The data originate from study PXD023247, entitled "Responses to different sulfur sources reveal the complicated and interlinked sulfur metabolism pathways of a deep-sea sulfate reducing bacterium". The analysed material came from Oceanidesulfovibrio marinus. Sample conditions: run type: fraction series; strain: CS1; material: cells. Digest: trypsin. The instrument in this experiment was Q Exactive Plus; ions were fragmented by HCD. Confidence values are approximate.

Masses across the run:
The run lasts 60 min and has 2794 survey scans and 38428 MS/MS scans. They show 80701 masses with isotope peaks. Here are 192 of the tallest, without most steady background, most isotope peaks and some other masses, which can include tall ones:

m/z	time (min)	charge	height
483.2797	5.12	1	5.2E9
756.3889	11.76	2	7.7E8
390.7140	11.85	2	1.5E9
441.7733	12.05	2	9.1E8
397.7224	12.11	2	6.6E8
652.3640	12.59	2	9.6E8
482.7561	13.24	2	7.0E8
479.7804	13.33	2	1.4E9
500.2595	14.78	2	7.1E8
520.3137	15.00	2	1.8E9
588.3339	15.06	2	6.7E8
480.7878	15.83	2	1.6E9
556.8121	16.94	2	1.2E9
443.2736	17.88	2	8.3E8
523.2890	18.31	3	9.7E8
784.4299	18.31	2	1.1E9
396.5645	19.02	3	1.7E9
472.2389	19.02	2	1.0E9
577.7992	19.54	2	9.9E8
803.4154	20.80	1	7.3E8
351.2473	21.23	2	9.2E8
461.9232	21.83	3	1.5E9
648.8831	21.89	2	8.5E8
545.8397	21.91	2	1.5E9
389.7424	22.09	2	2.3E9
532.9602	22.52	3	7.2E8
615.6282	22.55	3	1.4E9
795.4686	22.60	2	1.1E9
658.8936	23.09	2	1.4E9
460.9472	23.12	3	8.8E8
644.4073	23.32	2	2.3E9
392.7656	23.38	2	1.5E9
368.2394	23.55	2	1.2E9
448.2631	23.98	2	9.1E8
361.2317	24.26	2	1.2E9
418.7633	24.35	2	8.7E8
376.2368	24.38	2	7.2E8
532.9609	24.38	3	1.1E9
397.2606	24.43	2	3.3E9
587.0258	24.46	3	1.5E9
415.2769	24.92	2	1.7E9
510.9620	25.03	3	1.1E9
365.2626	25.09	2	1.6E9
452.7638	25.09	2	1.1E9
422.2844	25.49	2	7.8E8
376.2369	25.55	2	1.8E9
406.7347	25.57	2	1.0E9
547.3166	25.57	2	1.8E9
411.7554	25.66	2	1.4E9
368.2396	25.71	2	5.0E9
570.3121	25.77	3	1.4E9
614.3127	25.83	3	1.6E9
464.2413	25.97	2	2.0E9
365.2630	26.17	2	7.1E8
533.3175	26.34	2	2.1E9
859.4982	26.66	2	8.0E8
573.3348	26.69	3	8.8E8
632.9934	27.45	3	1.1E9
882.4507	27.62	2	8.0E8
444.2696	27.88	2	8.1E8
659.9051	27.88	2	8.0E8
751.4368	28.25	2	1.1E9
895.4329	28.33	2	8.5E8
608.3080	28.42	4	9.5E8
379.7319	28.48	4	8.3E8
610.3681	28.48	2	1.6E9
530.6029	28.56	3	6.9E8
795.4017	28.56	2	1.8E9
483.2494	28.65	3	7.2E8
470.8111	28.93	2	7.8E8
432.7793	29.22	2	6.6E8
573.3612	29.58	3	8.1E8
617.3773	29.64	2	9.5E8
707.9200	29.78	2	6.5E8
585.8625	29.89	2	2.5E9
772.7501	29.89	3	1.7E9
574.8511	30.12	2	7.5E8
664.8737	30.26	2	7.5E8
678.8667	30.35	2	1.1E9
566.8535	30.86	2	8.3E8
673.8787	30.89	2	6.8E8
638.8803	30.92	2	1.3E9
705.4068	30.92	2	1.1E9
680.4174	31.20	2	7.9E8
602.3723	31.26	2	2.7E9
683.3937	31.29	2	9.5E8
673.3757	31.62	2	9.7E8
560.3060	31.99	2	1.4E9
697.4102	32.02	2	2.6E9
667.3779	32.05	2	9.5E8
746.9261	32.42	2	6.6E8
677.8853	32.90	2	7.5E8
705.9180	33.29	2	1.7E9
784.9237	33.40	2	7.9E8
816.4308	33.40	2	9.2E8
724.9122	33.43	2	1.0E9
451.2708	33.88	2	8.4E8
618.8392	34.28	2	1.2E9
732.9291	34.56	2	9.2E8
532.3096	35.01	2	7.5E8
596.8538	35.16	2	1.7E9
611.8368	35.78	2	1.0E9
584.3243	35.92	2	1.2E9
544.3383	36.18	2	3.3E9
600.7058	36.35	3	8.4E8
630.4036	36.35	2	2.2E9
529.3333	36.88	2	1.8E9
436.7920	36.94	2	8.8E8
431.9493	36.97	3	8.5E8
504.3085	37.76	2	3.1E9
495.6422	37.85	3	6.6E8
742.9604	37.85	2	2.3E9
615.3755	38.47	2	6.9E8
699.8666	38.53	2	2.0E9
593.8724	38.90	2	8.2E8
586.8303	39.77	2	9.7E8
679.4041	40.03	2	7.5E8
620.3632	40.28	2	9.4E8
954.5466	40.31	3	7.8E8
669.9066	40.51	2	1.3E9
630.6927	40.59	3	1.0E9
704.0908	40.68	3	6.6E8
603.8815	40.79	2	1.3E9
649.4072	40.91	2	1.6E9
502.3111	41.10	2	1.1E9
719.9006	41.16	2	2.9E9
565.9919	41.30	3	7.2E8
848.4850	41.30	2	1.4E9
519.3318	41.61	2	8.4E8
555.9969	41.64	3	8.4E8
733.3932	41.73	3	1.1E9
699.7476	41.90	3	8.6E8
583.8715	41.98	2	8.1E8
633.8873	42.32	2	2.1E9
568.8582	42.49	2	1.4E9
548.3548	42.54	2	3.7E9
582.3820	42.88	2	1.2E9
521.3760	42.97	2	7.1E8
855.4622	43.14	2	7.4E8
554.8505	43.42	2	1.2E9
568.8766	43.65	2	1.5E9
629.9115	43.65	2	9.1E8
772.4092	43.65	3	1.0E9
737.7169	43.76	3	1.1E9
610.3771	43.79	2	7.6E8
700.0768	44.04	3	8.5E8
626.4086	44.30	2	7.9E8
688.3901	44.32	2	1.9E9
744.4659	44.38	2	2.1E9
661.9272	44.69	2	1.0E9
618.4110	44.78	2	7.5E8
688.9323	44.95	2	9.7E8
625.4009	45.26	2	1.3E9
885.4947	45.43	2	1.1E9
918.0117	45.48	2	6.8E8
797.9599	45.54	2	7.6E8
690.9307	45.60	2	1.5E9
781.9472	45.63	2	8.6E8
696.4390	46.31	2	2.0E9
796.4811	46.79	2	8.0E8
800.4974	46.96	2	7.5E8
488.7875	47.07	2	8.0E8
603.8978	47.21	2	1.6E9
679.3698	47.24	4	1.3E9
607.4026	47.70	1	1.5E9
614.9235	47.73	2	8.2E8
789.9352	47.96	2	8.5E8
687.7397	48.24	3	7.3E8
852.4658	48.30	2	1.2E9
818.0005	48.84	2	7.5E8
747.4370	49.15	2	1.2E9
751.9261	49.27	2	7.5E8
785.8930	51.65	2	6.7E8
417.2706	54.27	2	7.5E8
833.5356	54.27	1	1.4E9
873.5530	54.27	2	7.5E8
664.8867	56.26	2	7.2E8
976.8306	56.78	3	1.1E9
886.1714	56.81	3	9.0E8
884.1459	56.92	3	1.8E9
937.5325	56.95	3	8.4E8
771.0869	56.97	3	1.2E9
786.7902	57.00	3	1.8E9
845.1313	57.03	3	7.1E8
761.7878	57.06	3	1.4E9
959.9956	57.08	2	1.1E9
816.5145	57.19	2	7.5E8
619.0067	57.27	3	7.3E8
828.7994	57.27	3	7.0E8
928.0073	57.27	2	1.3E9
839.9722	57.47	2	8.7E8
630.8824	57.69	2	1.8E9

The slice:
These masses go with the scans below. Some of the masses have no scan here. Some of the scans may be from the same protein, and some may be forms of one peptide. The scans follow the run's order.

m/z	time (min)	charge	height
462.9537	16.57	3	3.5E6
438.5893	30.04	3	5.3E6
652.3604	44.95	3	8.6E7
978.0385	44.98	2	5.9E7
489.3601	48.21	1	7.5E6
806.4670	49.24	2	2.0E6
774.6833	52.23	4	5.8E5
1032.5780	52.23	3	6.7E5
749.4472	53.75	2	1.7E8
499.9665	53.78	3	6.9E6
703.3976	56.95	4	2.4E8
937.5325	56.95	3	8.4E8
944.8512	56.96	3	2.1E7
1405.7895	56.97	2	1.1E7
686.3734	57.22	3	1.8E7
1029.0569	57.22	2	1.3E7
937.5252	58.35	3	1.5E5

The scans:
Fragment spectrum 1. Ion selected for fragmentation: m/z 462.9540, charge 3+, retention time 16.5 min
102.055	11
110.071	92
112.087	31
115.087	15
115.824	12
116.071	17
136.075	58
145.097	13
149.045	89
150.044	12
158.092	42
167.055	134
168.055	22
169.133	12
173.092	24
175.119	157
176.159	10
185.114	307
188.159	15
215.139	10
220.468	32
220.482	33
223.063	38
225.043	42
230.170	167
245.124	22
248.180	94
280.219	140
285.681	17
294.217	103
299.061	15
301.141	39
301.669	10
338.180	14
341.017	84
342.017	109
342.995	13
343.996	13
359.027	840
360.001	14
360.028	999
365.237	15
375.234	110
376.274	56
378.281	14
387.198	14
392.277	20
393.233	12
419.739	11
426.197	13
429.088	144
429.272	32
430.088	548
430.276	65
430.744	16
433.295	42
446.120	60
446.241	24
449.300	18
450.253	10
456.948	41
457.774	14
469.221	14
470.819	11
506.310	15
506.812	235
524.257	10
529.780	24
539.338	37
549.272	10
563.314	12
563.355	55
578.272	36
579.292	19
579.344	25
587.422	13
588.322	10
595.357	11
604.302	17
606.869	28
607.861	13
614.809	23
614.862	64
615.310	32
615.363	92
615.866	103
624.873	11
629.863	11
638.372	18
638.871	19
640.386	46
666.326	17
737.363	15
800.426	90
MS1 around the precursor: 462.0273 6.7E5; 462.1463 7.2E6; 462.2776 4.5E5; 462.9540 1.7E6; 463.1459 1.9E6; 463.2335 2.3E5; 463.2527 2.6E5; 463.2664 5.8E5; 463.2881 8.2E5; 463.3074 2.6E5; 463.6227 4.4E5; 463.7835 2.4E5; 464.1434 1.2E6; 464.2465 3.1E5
Candidates, best first:
1. [TMT6plex]-K[TMT6plex]PVNDLSR [0.60]
Source protein: Phosphate acetyltransferase (E8L03_10970, A0ABX6NIH9), if the peptide is right
Assignments: {"y1": 175.12, "y3": 375.23, "y5": 604.30, "y7": 800.43, "b1": 587.42, "b1^2+": 294.22, "b3^2+": 392.28, "b4^2+": 449.30, "b5^2+": 506.81, "b6^2+": 563.36, "b7^2+": 606.87, "y1-NH3": 158.09, "y2-NH3": 245.12, "precursor-H2O^3+": 456.95, "immonium R-NH3": 112.09, "tag ion": 230.17}

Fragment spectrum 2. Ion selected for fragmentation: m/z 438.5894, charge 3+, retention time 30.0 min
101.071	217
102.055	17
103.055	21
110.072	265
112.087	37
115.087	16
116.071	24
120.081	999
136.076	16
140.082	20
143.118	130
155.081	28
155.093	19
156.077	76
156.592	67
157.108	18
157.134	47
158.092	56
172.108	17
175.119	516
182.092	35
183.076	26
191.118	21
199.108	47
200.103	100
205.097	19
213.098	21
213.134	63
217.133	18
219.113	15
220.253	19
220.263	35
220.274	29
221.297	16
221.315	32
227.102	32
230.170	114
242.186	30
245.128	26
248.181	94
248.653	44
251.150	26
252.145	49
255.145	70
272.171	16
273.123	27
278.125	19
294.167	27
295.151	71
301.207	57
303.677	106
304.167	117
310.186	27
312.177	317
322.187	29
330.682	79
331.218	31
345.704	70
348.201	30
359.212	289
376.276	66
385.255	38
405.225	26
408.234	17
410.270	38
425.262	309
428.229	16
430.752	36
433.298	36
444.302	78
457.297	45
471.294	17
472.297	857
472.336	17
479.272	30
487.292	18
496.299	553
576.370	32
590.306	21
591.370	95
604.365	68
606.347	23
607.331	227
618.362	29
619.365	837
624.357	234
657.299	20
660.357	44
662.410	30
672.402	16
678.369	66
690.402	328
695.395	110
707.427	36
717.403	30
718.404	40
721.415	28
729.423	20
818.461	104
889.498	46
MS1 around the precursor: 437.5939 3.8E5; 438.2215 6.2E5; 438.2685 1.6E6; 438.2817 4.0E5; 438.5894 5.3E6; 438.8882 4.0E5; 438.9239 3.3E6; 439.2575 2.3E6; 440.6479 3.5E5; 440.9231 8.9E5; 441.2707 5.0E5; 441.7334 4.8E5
Candidates, best first:
1. [TMT6plex]-ELFAQAIHR [0.99]
Source protein: Sigma-54-dependent Fis family transcriptional regulator (E8L03_02960, A0ABX6NBH8)
Assignments: {"y1": 175.12, "y2": 312.18, "y2^2+": 156.59, "y3": 425.26, "y3^2+": 213.13, "y4": 496.30, "y4^2+": 248.65, "y5": 624.36, "y6": 695.40, "y6^2+": 348.20, "b1": 359.21, "b2": 472.30, "b3": 619.37, "b4": 690.40, "b5": 818.46, "b6": 889.50, "y1-H2O": 157.11, "y1-NH3": 158.09, "y2-H2O": 294.17, "y2-NH3": 295.15, "y3-NH3": 408.23, "y4-NH3": 479.27, "y5-NH3": 607.33, "y5-NH3^2+": 304.17, "y6-NH3": 678.37, "a1": 331.22, "a2": 444.30, "a3": 591.37, "a4": 662.41, "internal AQ-CO": 172.11, "internal FA-CO": 191.12, "internal AQ": 200.10, "internal FA": 219.11, "internal IH": 251.15, "internal AIH": 322.19, "immonium Q": 101.07, "immonium E": 102.06, "immonium H": 110.07, "immonium R-NH3": 112.09, "immonium F": 120.08, "tag ion": 230.17}

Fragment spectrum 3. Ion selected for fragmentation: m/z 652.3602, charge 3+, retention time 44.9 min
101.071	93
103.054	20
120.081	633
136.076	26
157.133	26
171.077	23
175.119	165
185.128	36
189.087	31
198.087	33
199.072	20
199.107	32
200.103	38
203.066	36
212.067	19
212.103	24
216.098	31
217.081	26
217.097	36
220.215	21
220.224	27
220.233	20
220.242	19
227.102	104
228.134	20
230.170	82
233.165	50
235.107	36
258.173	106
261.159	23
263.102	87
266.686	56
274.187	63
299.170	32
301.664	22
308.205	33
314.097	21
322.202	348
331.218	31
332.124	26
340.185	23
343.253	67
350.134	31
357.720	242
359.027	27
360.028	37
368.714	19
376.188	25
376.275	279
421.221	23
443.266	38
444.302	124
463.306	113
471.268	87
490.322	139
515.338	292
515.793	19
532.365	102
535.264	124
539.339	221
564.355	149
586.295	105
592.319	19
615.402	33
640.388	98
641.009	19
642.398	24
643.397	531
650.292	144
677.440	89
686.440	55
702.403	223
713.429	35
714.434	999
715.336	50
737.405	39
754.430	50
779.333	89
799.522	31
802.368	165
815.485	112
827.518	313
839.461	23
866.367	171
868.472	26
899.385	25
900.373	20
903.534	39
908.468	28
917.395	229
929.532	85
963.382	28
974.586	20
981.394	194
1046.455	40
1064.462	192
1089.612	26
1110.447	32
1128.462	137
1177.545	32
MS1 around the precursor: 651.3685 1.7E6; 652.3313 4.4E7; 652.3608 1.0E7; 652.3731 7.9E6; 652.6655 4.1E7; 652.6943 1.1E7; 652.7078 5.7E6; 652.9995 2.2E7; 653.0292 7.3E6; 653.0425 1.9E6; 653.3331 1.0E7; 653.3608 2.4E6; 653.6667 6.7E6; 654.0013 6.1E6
Candidates, best first:
1. [TMT6plex]-IFPDLNTGNNTYK[TMT6plex] [0.99]
Source protein: Phosphate acetyltransferase (E8L03_10970, A0ABX6NIH9)
Assignments: {"y1": 376.28, "y2": 539.34, "y3": 640.39, "y4": 754.43, "y5": 868.47, "b1": 343.25, "b2": 490.32, "b4": 702.40, "b5": 815.49, "b6": 929.53, "y4-NH3": 737.41, "y4-H2O^2+": 368.71, "y6-NH3": 908.47, "immonium F": 120.08, "immonium Y": 136.08, "tag ion": 230.17}

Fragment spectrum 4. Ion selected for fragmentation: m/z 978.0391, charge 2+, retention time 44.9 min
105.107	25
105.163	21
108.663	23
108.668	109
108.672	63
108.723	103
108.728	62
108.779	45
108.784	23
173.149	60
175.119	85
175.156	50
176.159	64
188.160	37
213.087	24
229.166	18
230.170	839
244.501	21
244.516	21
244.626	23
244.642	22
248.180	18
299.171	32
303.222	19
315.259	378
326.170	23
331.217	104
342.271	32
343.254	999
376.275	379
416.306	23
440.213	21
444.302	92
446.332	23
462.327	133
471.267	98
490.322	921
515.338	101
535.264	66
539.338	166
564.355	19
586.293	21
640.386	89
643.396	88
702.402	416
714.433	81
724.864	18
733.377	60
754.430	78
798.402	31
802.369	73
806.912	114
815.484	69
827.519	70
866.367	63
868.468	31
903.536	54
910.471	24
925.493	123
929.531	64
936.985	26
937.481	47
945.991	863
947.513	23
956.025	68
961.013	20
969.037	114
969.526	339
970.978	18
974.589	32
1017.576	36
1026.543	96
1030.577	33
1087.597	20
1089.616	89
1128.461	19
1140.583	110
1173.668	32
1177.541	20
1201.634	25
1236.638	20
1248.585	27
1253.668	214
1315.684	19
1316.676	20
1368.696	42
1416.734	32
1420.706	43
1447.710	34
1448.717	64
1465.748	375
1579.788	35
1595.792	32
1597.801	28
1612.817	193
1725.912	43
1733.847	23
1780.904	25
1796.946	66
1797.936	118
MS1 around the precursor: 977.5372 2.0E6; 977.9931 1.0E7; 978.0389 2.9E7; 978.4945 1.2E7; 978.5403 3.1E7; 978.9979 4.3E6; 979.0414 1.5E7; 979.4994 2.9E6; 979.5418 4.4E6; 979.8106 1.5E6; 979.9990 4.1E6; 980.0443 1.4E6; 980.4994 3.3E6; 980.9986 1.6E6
Same neutral mass as scan 3, at another charge and at about the same time. Shared peaks include that scan's b4, b5, b6, y1, y2, y3, y4 and y5.
Candidates, best first:
1. [TMT6plex]-IFPDLNTGNNTYK[TMT6plex] [0.99]
Source protein: Phosphate acetyltransferase (E8L03_10970, A0ABX6NIH9)
Assignments: {"y1": 376.28, "y2": 539.34, "y3": 640.39, "y4": 754.43, "y5": 868.47, "y6": 925.49, "y7": 1026.54, "y8": 1140.58, "y9": 1253.67, "y10": 1368.70, "y11": 1465.75, "y11^2+": 733.38, "y12": 1612.82, "y12^2+": 806.91, "b1": 343.25, "b2": 490.32, "b4": 702.40, "b5": 815.48, "b6": 929.53, "b7": 1030.58, "b8": 1087.60, "b9": 1201.63, "b10": 1315.68, "b11": 1416.73, "b12": 1579.79, "y9-NH3": 1236.64, "y11-NH3": 1448.72, "y11-NH3^2+": 724.86, "y12-NH3": 1595.79, "y12-NH3^2+": 798.40, "a1": 315.26, "a2": 462.33, "precursor-H2O^2+": 969.04, "precursor-NH3^2+": 969.53, "internal PD": 213.09, "internal PDL": 326.17, "internal PDLN": 440.21, "tag ion": 230.17, "b10 M+1": 1316.68}

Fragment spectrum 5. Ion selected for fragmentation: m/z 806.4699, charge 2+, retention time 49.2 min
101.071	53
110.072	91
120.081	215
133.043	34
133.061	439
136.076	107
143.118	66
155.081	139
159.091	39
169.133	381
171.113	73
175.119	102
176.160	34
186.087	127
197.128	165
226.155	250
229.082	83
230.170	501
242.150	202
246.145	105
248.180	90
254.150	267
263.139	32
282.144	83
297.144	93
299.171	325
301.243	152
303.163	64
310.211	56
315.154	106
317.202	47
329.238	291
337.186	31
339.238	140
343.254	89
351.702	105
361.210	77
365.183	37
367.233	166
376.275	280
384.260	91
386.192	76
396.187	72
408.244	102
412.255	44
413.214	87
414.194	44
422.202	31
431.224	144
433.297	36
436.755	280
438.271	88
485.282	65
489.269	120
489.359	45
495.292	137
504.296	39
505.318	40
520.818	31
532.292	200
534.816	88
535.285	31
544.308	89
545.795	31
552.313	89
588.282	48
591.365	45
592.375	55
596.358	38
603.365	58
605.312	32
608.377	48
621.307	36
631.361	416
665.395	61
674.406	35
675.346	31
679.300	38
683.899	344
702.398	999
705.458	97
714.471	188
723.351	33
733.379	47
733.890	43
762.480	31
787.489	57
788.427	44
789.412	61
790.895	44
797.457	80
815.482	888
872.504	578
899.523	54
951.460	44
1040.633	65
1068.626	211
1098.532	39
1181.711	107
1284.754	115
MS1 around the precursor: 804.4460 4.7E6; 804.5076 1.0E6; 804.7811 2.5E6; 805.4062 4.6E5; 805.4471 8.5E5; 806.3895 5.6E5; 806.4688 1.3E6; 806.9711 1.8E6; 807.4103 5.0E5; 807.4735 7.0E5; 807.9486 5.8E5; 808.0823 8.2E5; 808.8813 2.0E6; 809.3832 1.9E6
Candidates, best first:
1. [TMT6plex]-SSGAVAIGPVLQGLN [0.99]
Source protein: Phosphate acetyltransferase (E8L03_10970, A0ABX6NIH9)
Assignments: {"y1": 133.06, "y2": 246.15, "y3": 303.16, "y4": 431.22, "y5": 544.31, "y8": 797.46, "b1": 317.20, "b4": 532.29, "b5": 631.36, "b6": 702.40, "b7": 815.48, "b8": 872.50, "b10": 1068.63, "b11": 1181.71, "y4-H2O": 413.21, "y4-NH3": 414.19, "a4": 504.30, "a5": 603.37, "a6": 674.41, "a7": 787.49, "a10": 1040.63, "internal AVA": 242.15, "internal GPV": 254.15, "internal LQG": 299.17, "internal PVL": 310.21, "internal IGPV": 367.23, "internal LQGL": 412.26, "internal PVLQ": 438.27, "internal PVLQG": 495.29, "internal PVLQGL": 608.38, "immonium Q": 101.07, "tag ion": 230.17}

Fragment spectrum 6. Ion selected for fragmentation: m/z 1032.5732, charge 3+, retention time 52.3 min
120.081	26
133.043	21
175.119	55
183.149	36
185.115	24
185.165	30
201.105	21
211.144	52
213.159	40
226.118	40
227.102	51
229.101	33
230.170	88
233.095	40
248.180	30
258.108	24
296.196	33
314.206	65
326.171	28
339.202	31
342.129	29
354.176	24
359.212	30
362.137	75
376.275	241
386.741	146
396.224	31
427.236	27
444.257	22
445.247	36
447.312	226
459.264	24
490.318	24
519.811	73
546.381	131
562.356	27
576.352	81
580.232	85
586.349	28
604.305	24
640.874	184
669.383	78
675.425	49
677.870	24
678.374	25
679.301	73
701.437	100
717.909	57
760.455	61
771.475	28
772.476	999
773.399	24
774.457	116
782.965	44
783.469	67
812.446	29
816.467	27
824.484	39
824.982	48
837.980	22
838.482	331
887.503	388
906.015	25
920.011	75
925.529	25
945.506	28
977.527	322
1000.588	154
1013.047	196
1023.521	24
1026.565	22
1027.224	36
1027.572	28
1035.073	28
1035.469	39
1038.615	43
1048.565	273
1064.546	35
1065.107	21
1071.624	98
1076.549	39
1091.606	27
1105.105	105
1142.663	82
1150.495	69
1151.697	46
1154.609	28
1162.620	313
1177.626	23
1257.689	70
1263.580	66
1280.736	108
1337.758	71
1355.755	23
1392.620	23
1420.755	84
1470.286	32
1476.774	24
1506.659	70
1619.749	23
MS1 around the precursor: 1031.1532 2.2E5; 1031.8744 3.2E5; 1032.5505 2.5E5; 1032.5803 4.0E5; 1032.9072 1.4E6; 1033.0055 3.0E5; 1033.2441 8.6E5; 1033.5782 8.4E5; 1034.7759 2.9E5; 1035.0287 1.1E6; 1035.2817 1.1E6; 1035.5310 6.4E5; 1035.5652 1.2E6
Candidates, best first:
1. [TMT6plex]-ERAPELLLEGPLQYDAAIDPEVAK[TMT6plex] [0.99]
Source protein: Phosphate acetyltransferase (E8L03_10970, A0ABX6NIH9)
Assignments: {"y1": 376.28, "y2": 447.31, "y3": 546.38, "y4": 675.43, "y5": 772.48, "y5^2+": 386.74, "y6": 887.50, "y6^2+": 444.26, "y7": 1000.59, "y8": 1071.62, "y9": 1142.66, "y10": 1257.69, "y11": 1420.76, "b1": 359.21, "b3": 586.35, "b5": 812.45, "b6": 925.53, "b7": 1038.62, "b7^2+": 519.81, "b8": 1151.70, "b8^2+": 576.35, "b9": 1280.74, "b9^2+": 640.87, "b10": 1337.76, "b10^2+": 669.38, "b11^2+": 717.91, "b12^2+": 774.46, "b13^2+": 838.48, "b14^2+": 920.01, "b15^2+": 977.53, "b16^2+": 1013.05, "b17^2+": 1048.57, "b18^2+": 1105.11, "b19^2+": 1162.62, "precursor-H2O^3+": 1026.57, "internal PL-CO": 183.15, "internal PL": 211.14, "internal PE": 227.10, "internal DAA": 258.11, "internal IDP": 326.17, "internal PLQ": 339.20, "internal DPE": 342.13, "internal GPLQ": 396.22, "tag ion": 230.17}

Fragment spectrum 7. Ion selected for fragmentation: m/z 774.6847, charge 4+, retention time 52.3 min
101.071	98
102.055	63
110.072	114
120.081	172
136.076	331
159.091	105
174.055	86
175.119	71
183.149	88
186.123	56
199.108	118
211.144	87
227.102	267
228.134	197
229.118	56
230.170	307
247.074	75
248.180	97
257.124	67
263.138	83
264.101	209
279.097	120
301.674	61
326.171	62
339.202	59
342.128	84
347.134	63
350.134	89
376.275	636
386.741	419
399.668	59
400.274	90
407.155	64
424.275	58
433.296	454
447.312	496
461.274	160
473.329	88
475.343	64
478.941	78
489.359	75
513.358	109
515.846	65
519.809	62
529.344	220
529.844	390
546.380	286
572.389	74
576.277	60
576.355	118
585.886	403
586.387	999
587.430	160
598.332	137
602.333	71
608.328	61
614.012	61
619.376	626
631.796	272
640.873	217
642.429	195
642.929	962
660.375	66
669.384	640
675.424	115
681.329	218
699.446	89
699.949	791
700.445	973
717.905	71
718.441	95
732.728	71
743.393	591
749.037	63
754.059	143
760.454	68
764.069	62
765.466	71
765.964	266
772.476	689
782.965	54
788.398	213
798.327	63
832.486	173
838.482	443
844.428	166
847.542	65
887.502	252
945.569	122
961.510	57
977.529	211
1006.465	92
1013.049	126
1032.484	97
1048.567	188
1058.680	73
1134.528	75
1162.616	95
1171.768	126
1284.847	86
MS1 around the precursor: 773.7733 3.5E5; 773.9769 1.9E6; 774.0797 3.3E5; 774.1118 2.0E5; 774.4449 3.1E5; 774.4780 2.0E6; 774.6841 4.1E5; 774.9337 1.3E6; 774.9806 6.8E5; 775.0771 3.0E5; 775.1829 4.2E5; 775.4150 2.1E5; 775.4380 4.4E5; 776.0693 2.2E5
Same neutral mass as scan 6, in a different charge state and at about the same time. The peaks in common include scan 6's b19^2+, y1, y2, y3, y4, y5, y5^2+ and y6.
Candidates, best first:
1. [TMT6plex]-ERAPELLLEGPLQYDAAIDPEVAK[TMT6plex] [0.99]
Source protein: Phosphate acetyltransferase (E8L03_10970, A0ABX6NIH9)
Assignments: {"y1": 376.28, "y2": 447.31, "y3": 546.38, "y4": 675.42, "y5": 772.48, "y5^2+": 386.74, "y6": 887.50, "b7^2+": 519.81, "b8^2+": 576.36, "b9^2+": 640.87, "b10^2+": 669.38, "b11^2+": 717.91, "b13^2+": 838.48, "b15^2+": 977.53, "b16^2+": 1013.05, "b17^2+": 1048.57, "b19^2+": 1162.62, "b10-H2O^2+": 660.38, "internal IDP": 326.17, "internal PLQ": 339.20, "internal DPE": 342.13, "internal YDA": 350.13, "internal QYD": 407.16, "immonium Q": 101.07, "immonium E": 102.06, "immonium Y": 136.08, "tag ion": 230.17}

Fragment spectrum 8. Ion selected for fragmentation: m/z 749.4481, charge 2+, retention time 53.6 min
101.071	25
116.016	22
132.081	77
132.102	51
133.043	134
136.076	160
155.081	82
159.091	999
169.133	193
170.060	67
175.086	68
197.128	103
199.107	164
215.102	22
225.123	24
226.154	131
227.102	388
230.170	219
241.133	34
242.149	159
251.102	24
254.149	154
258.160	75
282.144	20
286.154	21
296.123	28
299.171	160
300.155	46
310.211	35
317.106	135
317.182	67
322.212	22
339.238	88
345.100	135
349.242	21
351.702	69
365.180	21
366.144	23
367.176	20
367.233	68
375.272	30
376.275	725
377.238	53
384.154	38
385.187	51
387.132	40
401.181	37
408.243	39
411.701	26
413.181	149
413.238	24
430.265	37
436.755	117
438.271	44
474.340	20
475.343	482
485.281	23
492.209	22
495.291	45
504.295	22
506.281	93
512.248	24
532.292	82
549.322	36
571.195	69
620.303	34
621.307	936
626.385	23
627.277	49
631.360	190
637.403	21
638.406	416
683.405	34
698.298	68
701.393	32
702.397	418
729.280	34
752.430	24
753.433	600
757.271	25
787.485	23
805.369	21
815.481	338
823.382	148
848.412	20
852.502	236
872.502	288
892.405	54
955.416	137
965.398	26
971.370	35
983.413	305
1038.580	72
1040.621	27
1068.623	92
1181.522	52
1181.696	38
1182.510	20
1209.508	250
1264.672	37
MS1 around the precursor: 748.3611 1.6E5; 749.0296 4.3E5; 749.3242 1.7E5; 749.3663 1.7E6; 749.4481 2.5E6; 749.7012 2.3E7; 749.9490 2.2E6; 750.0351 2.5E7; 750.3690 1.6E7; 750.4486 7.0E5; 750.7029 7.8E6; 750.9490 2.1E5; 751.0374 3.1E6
Compared with scan 5, this peptide measures about 114.04 Da lighter. Shared peaks include that scan's b4, b5, b6, b7, b8, b10 and b11. Moved by the same mass: that scan's y2 to 132.10 (y1 here), y4 to 317.18 (y3 here), y5 to 430.27 (y4 here), y8 to 683.41 (y7 here).
Candidates, best first:
1. [TMT6plex]-SSGAVAIGPVLQGL [0.90]
Source protein: Phosphate acetyltransferase (E8L03_10970, A0ABX6NIH9)
Assignments: {"y1": 132.10, "y3": 317.18, "y4": 430.27, "y6": 626.39, "y7": 683.41, "b4": 532.29, "b5": 631.36, "b6": 702.40, "b7": 815.48, "b8": 872.50, "b10": 1068.62, "b11": 1181.70, "y3-H2O": 299.17, "y3-NH3": 300.16, "y4-NH3": 413.24, "a4": 504.30, "a7": 787.49, "a10": 1040.62, "immonium Q": 101.07, "tag ion": 230.17}

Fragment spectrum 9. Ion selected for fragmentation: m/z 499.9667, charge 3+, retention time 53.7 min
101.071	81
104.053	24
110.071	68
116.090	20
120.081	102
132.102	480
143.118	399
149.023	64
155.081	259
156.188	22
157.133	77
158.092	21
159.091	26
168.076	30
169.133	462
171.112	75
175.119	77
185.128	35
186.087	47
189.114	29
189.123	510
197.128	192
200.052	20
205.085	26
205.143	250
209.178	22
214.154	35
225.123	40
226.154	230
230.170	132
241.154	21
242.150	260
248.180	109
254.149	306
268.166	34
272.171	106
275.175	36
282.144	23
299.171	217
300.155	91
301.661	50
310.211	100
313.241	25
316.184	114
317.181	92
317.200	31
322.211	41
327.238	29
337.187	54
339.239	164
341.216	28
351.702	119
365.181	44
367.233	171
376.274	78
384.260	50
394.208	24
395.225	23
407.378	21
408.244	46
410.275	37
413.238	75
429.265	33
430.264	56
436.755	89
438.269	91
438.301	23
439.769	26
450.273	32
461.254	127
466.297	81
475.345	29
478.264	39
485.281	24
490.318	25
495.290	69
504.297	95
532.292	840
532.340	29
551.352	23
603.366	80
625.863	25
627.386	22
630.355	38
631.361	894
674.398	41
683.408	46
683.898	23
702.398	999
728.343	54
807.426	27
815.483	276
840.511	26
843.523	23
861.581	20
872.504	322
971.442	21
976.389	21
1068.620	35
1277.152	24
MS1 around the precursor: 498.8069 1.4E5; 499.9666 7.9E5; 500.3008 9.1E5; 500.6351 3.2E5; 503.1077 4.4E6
Same neutral mass as scan 8, at another charge and at about the same time. Shared peaks include scan 8's b6, b7, b8, b10, y1, y3, y4 and y7.
Candidates, best first:
1. [TMT6plex]-SSGAVAIGPVLQGL [0.99]
Source protein: Phosphate acetyltransferase (E8L03_10970, A0ABX6NIH9)
Assignments: {"y1": 132.10, "y2": 189.12, "y3": 317.18, "y4": 430.26, "y7": 683.41, "b1": 317.20, "b3": 461.25, "b4": 532.29, "b5": 631.36, "b6": 702.40, "b7": 815.48, "b8": 872.50, "b10": 1068.62, "y2-H2O": 171.11, "y3-H2O": 299.17, "y3-NH3": 300.16, "y4-NH3": 413.24, "a4": 504.30, "a5": 603.37, "a6": 674.40, "internal GP": 155.08, "internal AI-CO": 157.13, "internal QG-CO": 158.09, "internal PV-CO": 169.13, "internal AI": 185.13, "internal QG": 186.09, "internal PV": 197.13, "internal LQ-CO": 214.15, "internal LQ": 242.15, "internal GPV": 254.15, "internal IGP": 268.17, "internal PVL": 310.21, "internal VLQ": 341.22, "internal IGPV": 367.23, "internal PVLQ": 438.27, "internal PVLQG": 495.29, "immonium Q": 101.07, "tag ion": 230.17}

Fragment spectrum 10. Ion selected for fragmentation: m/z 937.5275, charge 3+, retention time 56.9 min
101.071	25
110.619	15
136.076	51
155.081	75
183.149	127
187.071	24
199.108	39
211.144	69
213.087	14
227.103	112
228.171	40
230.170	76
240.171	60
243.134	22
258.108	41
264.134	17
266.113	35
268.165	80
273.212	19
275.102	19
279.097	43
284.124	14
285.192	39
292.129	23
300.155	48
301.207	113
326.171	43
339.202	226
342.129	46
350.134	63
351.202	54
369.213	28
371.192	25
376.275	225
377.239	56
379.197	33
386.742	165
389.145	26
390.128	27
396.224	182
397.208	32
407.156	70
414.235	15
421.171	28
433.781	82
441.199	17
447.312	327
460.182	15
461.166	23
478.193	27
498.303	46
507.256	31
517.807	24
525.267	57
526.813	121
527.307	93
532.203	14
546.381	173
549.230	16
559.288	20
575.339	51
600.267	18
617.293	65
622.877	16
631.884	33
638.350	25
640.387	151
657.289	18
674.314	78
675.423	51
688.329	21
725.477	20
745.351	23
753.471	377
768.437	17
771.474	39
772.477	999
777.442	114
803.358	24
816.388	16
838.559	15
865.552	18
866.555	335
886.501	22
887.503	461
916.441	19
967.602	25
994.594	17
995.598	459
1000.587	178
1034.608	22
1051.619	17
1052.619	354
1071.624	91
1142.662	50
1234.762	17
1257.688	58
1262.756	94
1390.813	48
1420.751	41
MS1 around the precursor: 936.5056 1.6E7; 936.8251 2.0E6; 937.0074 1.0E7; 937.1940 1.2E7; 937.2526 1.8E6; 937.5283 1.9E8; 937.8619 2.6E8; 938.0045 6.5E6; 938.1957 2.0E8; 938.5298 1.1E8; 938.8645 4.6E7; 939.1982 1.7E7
Relative to scan 6, the neutral mass is about 285.14 Da lighter. Shared peaks include that scan's y5, y5^2+, y6, y7, y8, y9, y10 and y11. Shifted by that mass: that scan's b3 to 301.21 (b1 here), b5 to 527.31 (b3 here), b6 to 640.39 (b4 here), b7 to 753.47 (b5 here), b8 to 866.56 (b6 here).
Candidates, best first:
1. [TMT6plex]-APELLLEGPLQYDAAIDPEVAK[TMT6plex] [0.99]
Source protein: Phosphate acetyltransferase (E8L03_10970, A0ABX6NIH9)
Assignments: {"y1": 376.28, "y2": 447.31, "y3": 546.38, "y4": 675.42, "y5": 772.48, "y5^2+": 386.74, "y6": 887.50, "y7": 1000.59, "y8": 1071.62, "y9": 1142.66, "y10": 1257.69, "y11": 1420.75, "b1": 301.21, "b3": 527.31, "b4": 640.39, "b5": 753.47, "b6": 866.56, "b7": 995.60, "b8": 1052.62, "b10": 1262.76, "b11": 1390.81, "b8-H2O": 1034.61, "a1": 273.21, "a5": 725.48, "a6": 838.56, "a7": 967.60, "a10": 1234.76, "internal GP": 155.08, "internal PL-CO": 183.15, "internal EG": 187.07, "internal PE-CO": 199.11, "internal PL": 211.14, "internal DP": 213.09, "internal PE": 227.10, "internal EL": 243.13, "internal DAA": 258.11, "internal QY-CO": 264.13, "internal EGP-H2O": 266.11, "internal GPL": 268.17, "internal YD": 279.10, "internal EGP": 284.12, "internal QY": 292.13, "internal LEG": 300.16, "internal IDP": 326.17, "internal PLQ": 339.20, "internal DPE": 342.13, "internal YDA": 350.13, "internal DAAI": 371.19, "internal GPLQ": 396.22, "internal LEGP": 397.21, "internal QYD": 407.16, "internal YDAA": 421.17, "internal DPEV": 441.20, "internal QYDA": 478.19, "internal PLQYD": 617.29, "internal PLQYDA": 688.33, "immonium Q": 101.07, "immonium Y": 136.08, "tag ion": 230.17}

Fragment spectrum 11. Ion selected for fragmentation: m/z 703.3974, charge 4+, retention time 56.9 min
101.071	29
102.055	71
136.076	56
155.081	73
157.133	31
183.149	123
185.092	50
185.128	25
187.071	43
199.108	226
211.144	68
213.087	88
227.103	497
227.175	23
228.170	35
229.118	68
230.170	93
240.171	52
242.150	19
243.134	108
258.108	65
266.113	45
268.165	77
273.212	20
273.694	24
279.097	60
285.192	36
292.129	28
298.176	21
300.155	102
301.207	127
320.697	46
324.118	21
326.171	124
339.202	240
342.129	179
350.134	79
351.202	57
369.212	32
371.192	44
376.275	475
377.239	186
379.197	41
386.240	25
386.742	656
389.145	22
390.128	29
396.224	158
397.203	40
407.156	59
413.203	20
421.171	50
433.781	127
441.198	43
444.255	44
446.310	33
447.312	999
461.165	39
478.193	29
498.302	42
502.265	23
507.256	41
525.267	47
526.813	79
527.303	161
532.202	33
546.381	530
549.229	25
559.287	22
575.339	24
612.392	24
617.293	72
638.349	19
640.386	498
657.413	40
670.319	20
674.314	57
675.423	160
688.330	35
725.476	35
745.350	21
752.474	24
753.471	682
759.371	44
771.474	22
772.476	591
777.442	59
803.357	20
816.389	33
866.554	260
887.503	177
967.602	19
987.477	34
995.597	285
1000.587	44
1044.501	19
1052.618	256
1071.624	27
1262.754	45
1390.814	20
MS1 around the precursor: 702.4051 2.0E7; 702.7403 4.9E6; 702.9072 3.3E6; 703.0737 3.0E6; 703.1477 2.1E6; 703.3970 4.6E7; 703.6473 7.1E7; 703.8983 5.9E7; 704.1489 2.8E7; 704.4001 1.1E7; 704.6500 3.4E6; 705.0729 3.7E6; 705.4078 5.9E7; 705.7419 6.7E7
The same neutral mass as scan 10, at another charge and at about the same time. The peaks in common include that scan's y2, y3, y4, y5, y5^2+, y6, y7 and y8.
Candidates, best first:
1. [TMT6plex]-APELLLEGPLQYDAAIDPEVAK[TMT6plex] [0.99]
Source protein: Phosphate acetyltransferase (E8L03_10970, A0ABX6NIH9)
Assignments: {"y1": 376.28, "y2": 447.31, "y3": 546.38, "y3^2+": 273.69, "y4": 675.42, "y5": 772.48, "y5^2+": 386.74, "y6": 887.50, "y6^2+": 444.26, "y7": 1000.59, "y8": 1071.62, "b1": 301.21, "b3": 527.30, "b4": 640.39, "b5": 753.47, "b6": 866.55, "b7": 995.60, "b8": 1052.62, "b10": 1262.75, "b11": 1390.81, "y4-H2O": 657.41, "a1": 273.21, "a4": 612.39, "a5": 725.48, "a7": 967.60, "internal GP": 155.08, "internal AI-CO": 157.13, "internal PL-CO": 183.15, "internal DP-CO": 185.09, "internal AI": 185.13, "internal EG": 187.07, "internal PE-CO": 199.11, "internal PL": 211.14, "internal DP": 213.09, "internal PE": 227.10, "internal LL": 227.18, "internal ID": 229.12, "internal LQ": 242.15, "internal EL": 243.13, "internal DAA": 258.11, "internal GPL": 268.17, "internal YD": 279.10, "internal QY": 292.13, "internal LEG": 300.16, "internal DPE-H2O": 324.12, "internal IDP": 326.17, "internal PLQ": 339.20, "internal DPE": 342.13, "internal YDA": 350.13, "internal DAAI": 371.19, "internal GPLQ": 396.22, "internal QYD": 407.16, "internal YDAA": 421.17, "internal DPEV": 441.20, "internal QYDA": 478.19, "internal PLQY": 502.27, "internal PLQYD": 617.29, "internal PLQYDA": 688.33, "immonium Q": 101.07, "immonium E": 102.06, "immonium Y": 136.08, "tag ion": 230.17}

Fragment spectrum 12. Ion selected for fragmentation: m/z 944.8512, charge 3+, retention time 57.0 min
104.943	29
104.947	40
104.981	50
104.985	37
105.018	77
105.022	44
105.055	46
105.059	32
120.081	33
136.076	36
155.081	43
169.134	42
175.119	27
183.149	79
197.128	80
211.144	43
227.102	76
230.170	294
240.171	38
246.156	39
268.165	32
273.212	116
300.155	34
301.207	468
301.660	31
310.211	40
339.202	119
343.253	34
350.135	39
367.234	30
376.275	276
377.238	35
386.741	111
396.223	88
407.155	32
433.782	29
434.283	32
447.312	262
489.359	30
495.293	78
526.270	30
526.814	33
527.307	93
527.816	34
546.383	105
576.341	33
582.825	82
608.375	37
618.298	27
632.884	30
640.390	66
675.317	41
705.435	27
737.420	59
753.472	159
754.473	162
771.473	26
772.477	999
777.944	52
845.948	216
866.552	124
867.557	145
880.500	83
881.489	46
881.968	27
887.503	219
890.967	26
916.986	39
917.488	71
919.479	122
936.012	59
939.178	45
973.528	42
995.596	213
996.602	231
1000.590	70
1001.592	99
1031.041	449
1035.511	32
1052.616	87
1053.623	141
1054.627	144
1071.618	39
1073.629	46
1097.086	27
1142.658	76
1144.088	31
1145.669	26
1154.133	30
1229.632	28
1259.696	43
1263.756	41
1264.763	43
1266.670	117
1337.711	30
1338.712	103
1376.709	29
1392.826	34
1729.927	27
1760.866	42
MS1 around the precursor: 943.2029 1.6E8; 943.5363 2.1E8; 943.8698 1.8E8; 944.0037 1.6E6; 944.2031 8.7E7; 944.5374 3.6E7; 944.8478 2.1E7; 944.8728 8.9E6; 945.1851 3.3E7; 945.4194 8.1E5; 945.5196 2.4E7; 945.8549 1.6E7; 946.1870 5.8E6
Compared with scan 10, the neutral mass is about 21.97 Da heavier. Recurring here: scan 10's y2, y3, y5, y5^2+, y6, y7, y8 and y9.
Candidates, best first:
1. [TMT6plex]-APELLLEGPLQYDAAIDPEVAK[TMT6plex], carrying a sodium ion in place of a proton (+21.982 Da) at an undetermined site [0.90]
Source protein: Phosphate acetyltransferase (E8L03_10970, A0ABX6NIH9)
Assignments: {"y1": 376.28, "y2": 447.31, "y3": 546.38, "y5": 772.48, "y5^2+": 386.74, "y6": 887.50, "y7": 1000.59, "y8": 1071.62, "y9": 1142.66, "y14^2+": 890.97, "y15^2+": 919.48, "y18^2+": 1097.09, "y21^2+": 1266.67, "b1": 301.21, "b3": 527.31, "b4": 640.39, "b5": 753.47, "b6": 866.55, "b7": 995.60, "b8": 1052.62, "y5-H2O": 754.47, "y8-H2O": 1053.62, "y14-H2O^2+": 881.97, "a1": 273.21, "precursor-NH3^3+": 939.18, "internal GP": 155.08, "internal PL-CO": 183.15, "internal PL": 211.14, "internal PE": 227.10, "internal GPL": 268.17, "internal LEG": 300.16, "internal PLQ": 339.20, "internal GPLQ": 396.22, "immonium Y": 136.08, "tag ion": 230.17, "b7 M+1": 996.60, "y8-H2O M+1": 1054.63}

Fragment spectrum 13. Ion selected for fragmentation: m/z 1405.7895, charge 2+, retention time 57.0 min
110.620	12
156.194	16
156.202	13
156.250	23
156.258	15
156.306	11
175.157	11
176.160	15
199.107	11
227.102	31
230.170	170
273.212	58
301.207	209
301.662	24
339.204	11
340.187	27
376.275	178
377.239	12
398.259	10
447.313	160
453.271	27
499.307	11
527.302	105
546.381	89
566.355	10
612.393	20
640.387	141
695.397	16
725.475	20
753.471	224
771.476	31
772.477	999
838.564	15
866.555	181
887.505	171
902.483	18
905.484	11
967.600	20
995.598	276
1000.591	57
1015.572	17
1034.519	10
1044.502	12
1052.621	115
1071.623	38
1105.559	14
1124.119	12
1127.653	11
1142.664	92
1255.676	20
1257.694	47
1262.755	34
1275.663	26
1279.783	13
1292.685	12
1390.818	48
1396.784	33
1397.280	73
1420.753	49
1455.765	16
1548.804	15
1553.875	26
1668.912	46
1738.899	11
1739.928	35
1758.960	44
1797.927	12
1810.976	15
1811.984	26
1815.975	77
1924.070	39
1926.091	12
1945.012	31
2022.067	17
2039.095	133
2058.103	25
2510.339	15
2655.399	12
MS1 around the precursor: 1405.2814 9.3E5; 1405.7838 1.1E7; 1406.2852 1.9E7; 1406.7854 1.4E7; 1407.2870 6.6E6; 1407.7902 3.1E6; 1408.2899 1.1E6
The same neutral mass as scan 10, at another charge and at about the same time. The peaks in common include scan 10's y3, y5, y6, y7, y8, y9, y10 and y11.
Candidates, best first:
1. [TMT6plex]-APELLLEGPLQYDAAIDPEVAK[TMT6plex] [0.99]
Source protein: Phosphate acetyltransferase (E8L03_10970, A0ABX6NIH9)
Assignments: {"y1": 376.28, "y2": 447.31, "y3": 546.38, "y5": 772.48, "y6": 887.51, "y7": 1000.59, "y8": 1071.62, "y9": 1142.66, "y10": 1257.69, "y11": 1420.75, "y12": 1548.80, "y14": 1758.96, "y15": 1815.98, "y16": 1945.01, "y17": 2058.10, "y21": 2510.34, "y21^2+": 1255.68, "b1": 301.21, "b2": 398.26, "b3": 527.30, "b4": 640.39, "b5": 753.47, "b6": 866.56, "b7": 995.60, "b8": 1052.62, "b10": 1262.76, "b11": 1390.82, "b12": 1553.88, "b13": 1668.91, "b14": 1739.93, "b15": 1810.98, "b16": 1924.07, "b17": 2039.10, "b17-NH3": 2022.07, "a1": 273.21, "a3": 499.31, "a4": 612.39, "a5": 725.48, "a6": 838.56, "a7": 967.60, "precursor-H2O^2+": 1396.78, "precursor-NH3^2+": 1397.28, "internal PE-CO": 199.11, "internal PE": 227.10, "internal PLQ": 339.20, "internal PEL": 340.19, "internal PELL": 453.27, "internal PELLL": 566.36, "internal PELLLE": 695.40, "tag ion": 230.17, "b15 M+1": 1811.98}

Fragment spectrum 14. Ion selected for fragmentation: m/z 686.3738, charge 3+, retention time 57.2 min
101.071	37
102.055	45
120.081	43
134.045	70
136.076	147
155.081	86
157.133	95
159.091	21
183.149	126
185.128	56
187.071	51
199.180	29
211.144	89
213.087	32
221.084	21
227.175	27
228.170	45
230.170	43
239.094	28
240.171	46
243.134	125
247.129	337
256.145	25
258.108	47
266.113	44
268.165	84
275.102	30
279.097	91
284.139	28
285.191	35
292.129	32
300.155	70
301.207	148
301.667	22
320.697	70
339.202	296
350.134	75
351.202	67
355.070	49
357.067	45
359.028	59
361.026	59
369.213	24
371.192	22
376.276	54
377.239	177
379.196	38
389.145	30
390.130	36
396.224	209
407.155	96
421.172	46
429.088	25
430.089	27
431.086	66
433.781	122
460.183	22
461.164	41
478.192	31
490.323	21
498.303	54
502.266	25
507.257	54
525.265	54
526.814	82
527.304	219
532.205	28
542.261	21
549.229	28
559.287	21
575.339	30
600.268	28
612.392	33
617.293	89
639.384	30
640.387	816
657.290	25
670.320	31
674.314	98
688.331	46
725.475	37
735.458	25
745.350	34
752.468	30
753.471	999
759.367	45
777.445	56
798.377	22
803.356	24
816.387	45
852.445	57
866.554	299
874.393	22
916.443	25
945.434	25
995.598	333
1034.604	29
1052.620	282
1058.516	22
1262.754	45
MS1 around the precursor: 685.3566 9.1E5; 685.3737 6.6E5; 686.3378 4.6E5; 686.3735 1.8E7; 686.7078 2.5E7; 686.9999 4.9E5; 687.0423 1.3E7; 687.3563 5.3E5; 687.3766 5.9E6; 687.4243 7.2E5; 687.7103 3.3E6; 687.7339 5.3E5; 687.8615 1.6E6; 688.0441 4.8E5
Compared with scan 11, this peptide measures about 753.46 Da lighter. Recurring here: scan 11's b1, b3, b4, b5, b6, b7, b8 and b10. Shifted by that mass: that scan's y6 to 134.05 (y1 here), y7 to 247.13 (y2 here).
Candidates, best first:
1. [TMT6plex]-APELLLEGPLQYDAAID [0.99]
Source protein: Phosphate acetyltransferase (E8L03_10970, A0ABX6NIH9)
Assignments: {"y1": 134.05, "y2": 247.13, "b1": 301.21, "b3": 527.30, "b4": 640.39, "b5": 753.47, "b6": 866.55, "b7": 995.60, "b8": 1052.62, "b10": 1262.75, "y3-H2O": 300.16, "y4-H2O": 371.19, "b5-H2O": 735.46, "b8-H2O": 1034.60, "a4": 612.39, "a5": 725.48, "internal GP": 155.08, "internal AI-CO": 157.13, "internal PL-CO": 183.15, "internal AI": 185.13, "internal EG": 187.07, "internal LL-CO": 199.18, "internal PL": 211.14, "internal LL": 227.18, "internal EL": 243.13, "internal DAA": 258.11, "internal GPL": 268.17, "internal YD": 279.10, "internal QY": 292.13, "internal PLQ": 339.20, "internal YDA": 350.13, "internal GPLQ": 396.22, "internal QYD": 407.16, "internal YDAA": 421.17, "internal QYDA": 478.19, "internal PLQY": 502.27, "internal PLQYD": 617.29, "internal PLQYDA": 688.33, "immonium Q": 101.07, "immonium E": 102.06, "immonium Y": 136.08, "tag ion": 230.17}

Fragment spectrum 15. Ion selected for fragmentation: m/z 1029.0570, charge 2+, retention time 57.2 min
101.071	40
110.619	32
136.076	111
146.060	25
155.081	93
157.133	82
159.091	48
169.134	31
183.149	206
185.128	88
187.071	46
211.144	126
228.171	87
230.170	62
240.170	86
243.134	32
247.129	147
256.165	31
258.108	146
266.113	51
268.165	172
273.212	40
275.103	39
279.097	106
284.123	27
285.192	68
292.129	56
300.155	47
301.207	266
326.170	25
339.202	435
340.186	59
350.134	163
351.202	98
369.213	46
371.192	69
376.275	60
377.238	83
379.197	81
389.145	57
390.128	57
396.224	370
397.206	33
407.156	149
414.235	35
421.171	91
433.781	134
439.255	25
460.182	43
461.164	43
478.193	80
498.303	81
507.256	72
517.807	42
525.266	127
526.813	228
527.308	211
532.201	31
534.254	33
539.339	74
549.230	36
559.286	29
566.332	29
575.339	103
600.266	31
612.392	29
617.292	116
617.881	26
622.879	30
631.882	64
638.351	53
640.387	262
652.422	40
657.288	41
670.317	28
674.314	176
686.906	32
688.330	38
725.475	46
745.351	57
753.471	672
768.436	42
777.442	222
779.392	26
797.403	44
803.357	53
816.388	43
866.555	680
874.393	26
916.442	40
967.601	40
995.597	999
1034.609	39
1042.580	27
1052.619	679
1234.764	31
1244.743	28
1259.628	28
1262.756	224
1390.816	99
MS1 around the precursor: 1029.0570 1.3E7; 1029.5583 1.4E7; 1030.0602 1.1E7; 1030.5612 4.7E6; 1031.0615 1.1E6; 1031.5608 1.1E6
The same neutral mass as scan 14, at another charge and at about the same time. Shared peaks include that scan's b1, b4, b5, b6, b7, b8, b10 and y2.
Candidates, best first:
1. [TMT6plex]-APELLLEGPLQYDAAID [0.99]
Source protein: Phosphate acetyltransferase (E8L03_10970, A0ABX6NIH9)
Assignments: {"y2": 247.13, "b1": 301.21, "b4": 640.39, "b5": 753.47, "b6": 866.56, "b7": 995.60, "b8": 1052.62, "b10": 1262.76, "b11": 1390.82, "y3-H2O": 300.16, "y4-H2O": 371.19, "b8-H2O": 1034.61, "b10-H2O": 1244.74, "a1": 273.21, "a4": 612.39, "a5": 725.48, "a7": 967.60, "a10": 1234.76, "internal GP": 155.08, "internal AI-CO": 157.13, "internal PL-CO": 183.15, "internal AI": 185.13, "internal EG": 187.07, "internal PL": 211.14, "internal EL": 243.13, "internal AAI": 256.17, "internal DAA": 258.11, "internal EGP-H2O": 266.11, "internal GPL": 268.17, "internal YD": 279.10, "internal EGP": 284.12, "internal QY": 292.13, "internal PLQ": 339.20, "internal PEL": 340.19, "internal YDA": 350.13, "internal GPLQ": 396.22, "internal LEGP": 397.21, "internal QYD": 407.16, "internal YDAA": 421.17, "internal QYDA": 478.19, "internal PLQYD": 617.29, "internal PLQYDA": 688.33, "immonium Q": 101.07, "immonium Y": 136.08, "tag ion": 230.17}

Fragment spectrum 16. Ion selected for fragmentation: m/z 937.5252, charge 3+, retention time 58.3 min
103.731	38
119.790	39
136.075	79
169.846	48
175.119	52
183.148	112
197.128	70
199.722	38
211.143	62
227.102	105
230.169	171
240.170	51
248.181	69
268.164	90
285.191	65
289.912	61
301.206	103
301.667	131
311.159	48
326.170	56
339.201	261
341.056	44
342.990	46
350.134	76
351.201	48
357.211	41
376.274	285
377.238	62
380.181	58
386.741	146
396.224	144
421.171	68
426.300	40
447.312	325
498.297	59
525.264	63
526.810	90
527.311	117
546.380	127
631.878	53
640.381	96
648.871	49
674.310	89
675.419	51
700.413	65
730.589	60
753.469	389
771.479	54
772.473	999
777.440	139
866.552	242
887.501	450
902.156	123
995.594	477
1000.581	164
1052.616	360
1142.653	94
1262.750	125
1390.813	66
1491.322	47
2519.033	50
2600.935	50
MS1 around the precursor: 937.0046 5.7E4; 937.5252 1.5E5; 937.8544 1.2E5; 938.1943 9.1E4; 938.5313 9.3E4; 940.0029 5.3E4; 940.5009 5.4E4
The same neutral mass as scan 11, in a different charge state. Recurring here: scan 11's y1, y2, y3, y4, y5, y5^2+, y6 and y7.
Candidates, best first:
1. [TMT6plex]-APELLLEGPLQYDAAIDPEVAK[TMT6plex] [0.99]
Source protein: Phosphate acetyltransferase (E8L03_10970, A0ABX6NIH9)
Assignments: {"y1": 376.27, "y2": 447.31, "y3": 546.38, "y4": 675.42, "y5": 772.47, "y5^2+": 386.74, "y6": 887.50, "y7": 1000.58, "y9": 1142.65, "b1": 301.21, "b4": 640.38, "b5": 753.47, "b6": 866.55, "b7": 995.59, "b8": 1052.62, "b10": 1262.75, "b11": 1390.81, "internal PL-CO": 183.15, "internal PL": 211.14, "internal PE": 227.10, "internal GPL": 268.16, "internal IDP": 326.17, "internal PLQ": 339.20, "internal YDA": 350.13, "internal GPLQ": 396.22, "internal YDAA": 421.17, "immonium Y": 136.08, "tag ion": 230.17}

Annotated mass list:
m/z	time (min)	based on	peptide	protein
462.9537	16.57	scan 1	[TMT6plex]-K[TMT6plex]PVNDLSR (uncertain)	Phosphate acetyltransferase (A0ABX6NIH9), if the peptide is right
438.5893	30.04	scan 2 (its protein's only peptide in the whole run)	[TMT6plex]-ELFAQAIHR	Sigma-54-dependent Fis family transcriptional regulator (A0ABX6NBH8) (rests on one peptide)
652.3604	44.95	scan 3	[TMT6plex]-IFPDLNTGNNTYK[TMT6plex]	Phosphate acetyltransferase (A0ABX6NIH9)
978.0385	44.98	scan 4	[TMT6plex]-IFPDLNTGNNTYK[TMT6plex]	Phosphate acetyltransferase (A0ABX6NIH9)
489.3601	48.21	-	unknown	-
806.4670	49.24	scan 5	[TMT6plex]-SSGAVAIGPVLQGLN	Phosphate acetyltransferase (A0ABX6NIH9)
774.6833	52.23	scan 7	[TMT6plex]-ERAPELLLEGPLQYDAAIDPEVAK[TMT6plex]	Phosphate acetyltransferase (A0ABX6NIH9)
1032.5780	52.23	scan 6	[TMT6plex]-ERAPELLLEGPLQYDAAIDPEVAK[TMT6plex]	Phosphate acetyltransferase (A0ABX6NIH9)
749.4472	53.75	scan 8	[TMT6plex]-SSGAVAIGPVLQGL	Phosphate acetyltransferase (A0ABX6NIH9)
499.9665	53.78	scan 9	[TMT6plex]-SSGAVAIGPVLQGL	Phosphate acetyltransferase (A0ABX6NIH9)
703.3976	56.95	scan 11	[TMT6plex]-APELLLEGPLQYDAAIDPEVAK[TMT6plex]	Phosphate acetyltransferase (A0ABX6NIH9)
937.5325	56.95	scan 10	[TMT6plex]-APELLLEGPLQYDAAIDPEVAK[TMT6plex]	Phosphate acetyltransferase (A0ABX6NIH9)
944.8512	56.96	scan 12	[TMT6plex]-APELLLEGPLQYDAAIDPEVAK[TMT6plex] with a sodium ion in place of a proton (+21.982 Da); the site is not settled	Phosphate acetyltransferase (A0ABX6NIH9)
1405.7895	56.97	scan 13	[TMT6plex]-APELLLEGPLQYDAAIDPEVAK[TMT6plex]	Phosphate acetyltransferase (A0ABX6NIH9)
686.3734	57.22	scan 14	[TMT6plex]-APELLLEGPLQYDAAID	Phosphate acetyltransferase (A0ABX6NIH9)
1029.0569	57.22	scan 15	[TMT6plex]-APELLLEGPLQYDAAID	Phosphate acetyltransferase (A0ABX6NIH9)
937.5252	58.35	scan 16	[TMT6plex]-APELLLEGPLQYDAAIDPEVAK[TMT6plex]	Phosphate acetyltransferase (A0ABX6NIH9)

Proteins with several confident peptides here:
- Scans 3, 4, 5, 6, 7, 8, 9, 10, 11, 12, 13, 14, 15 and 16: 6 peptides of Phosphate acetyltransferase (E8L03_10970, A0ABX6NIH9). These scans cover residues 601-624, 640-652 and 657-671 of its 704 residues. Scan 1 may belong here too.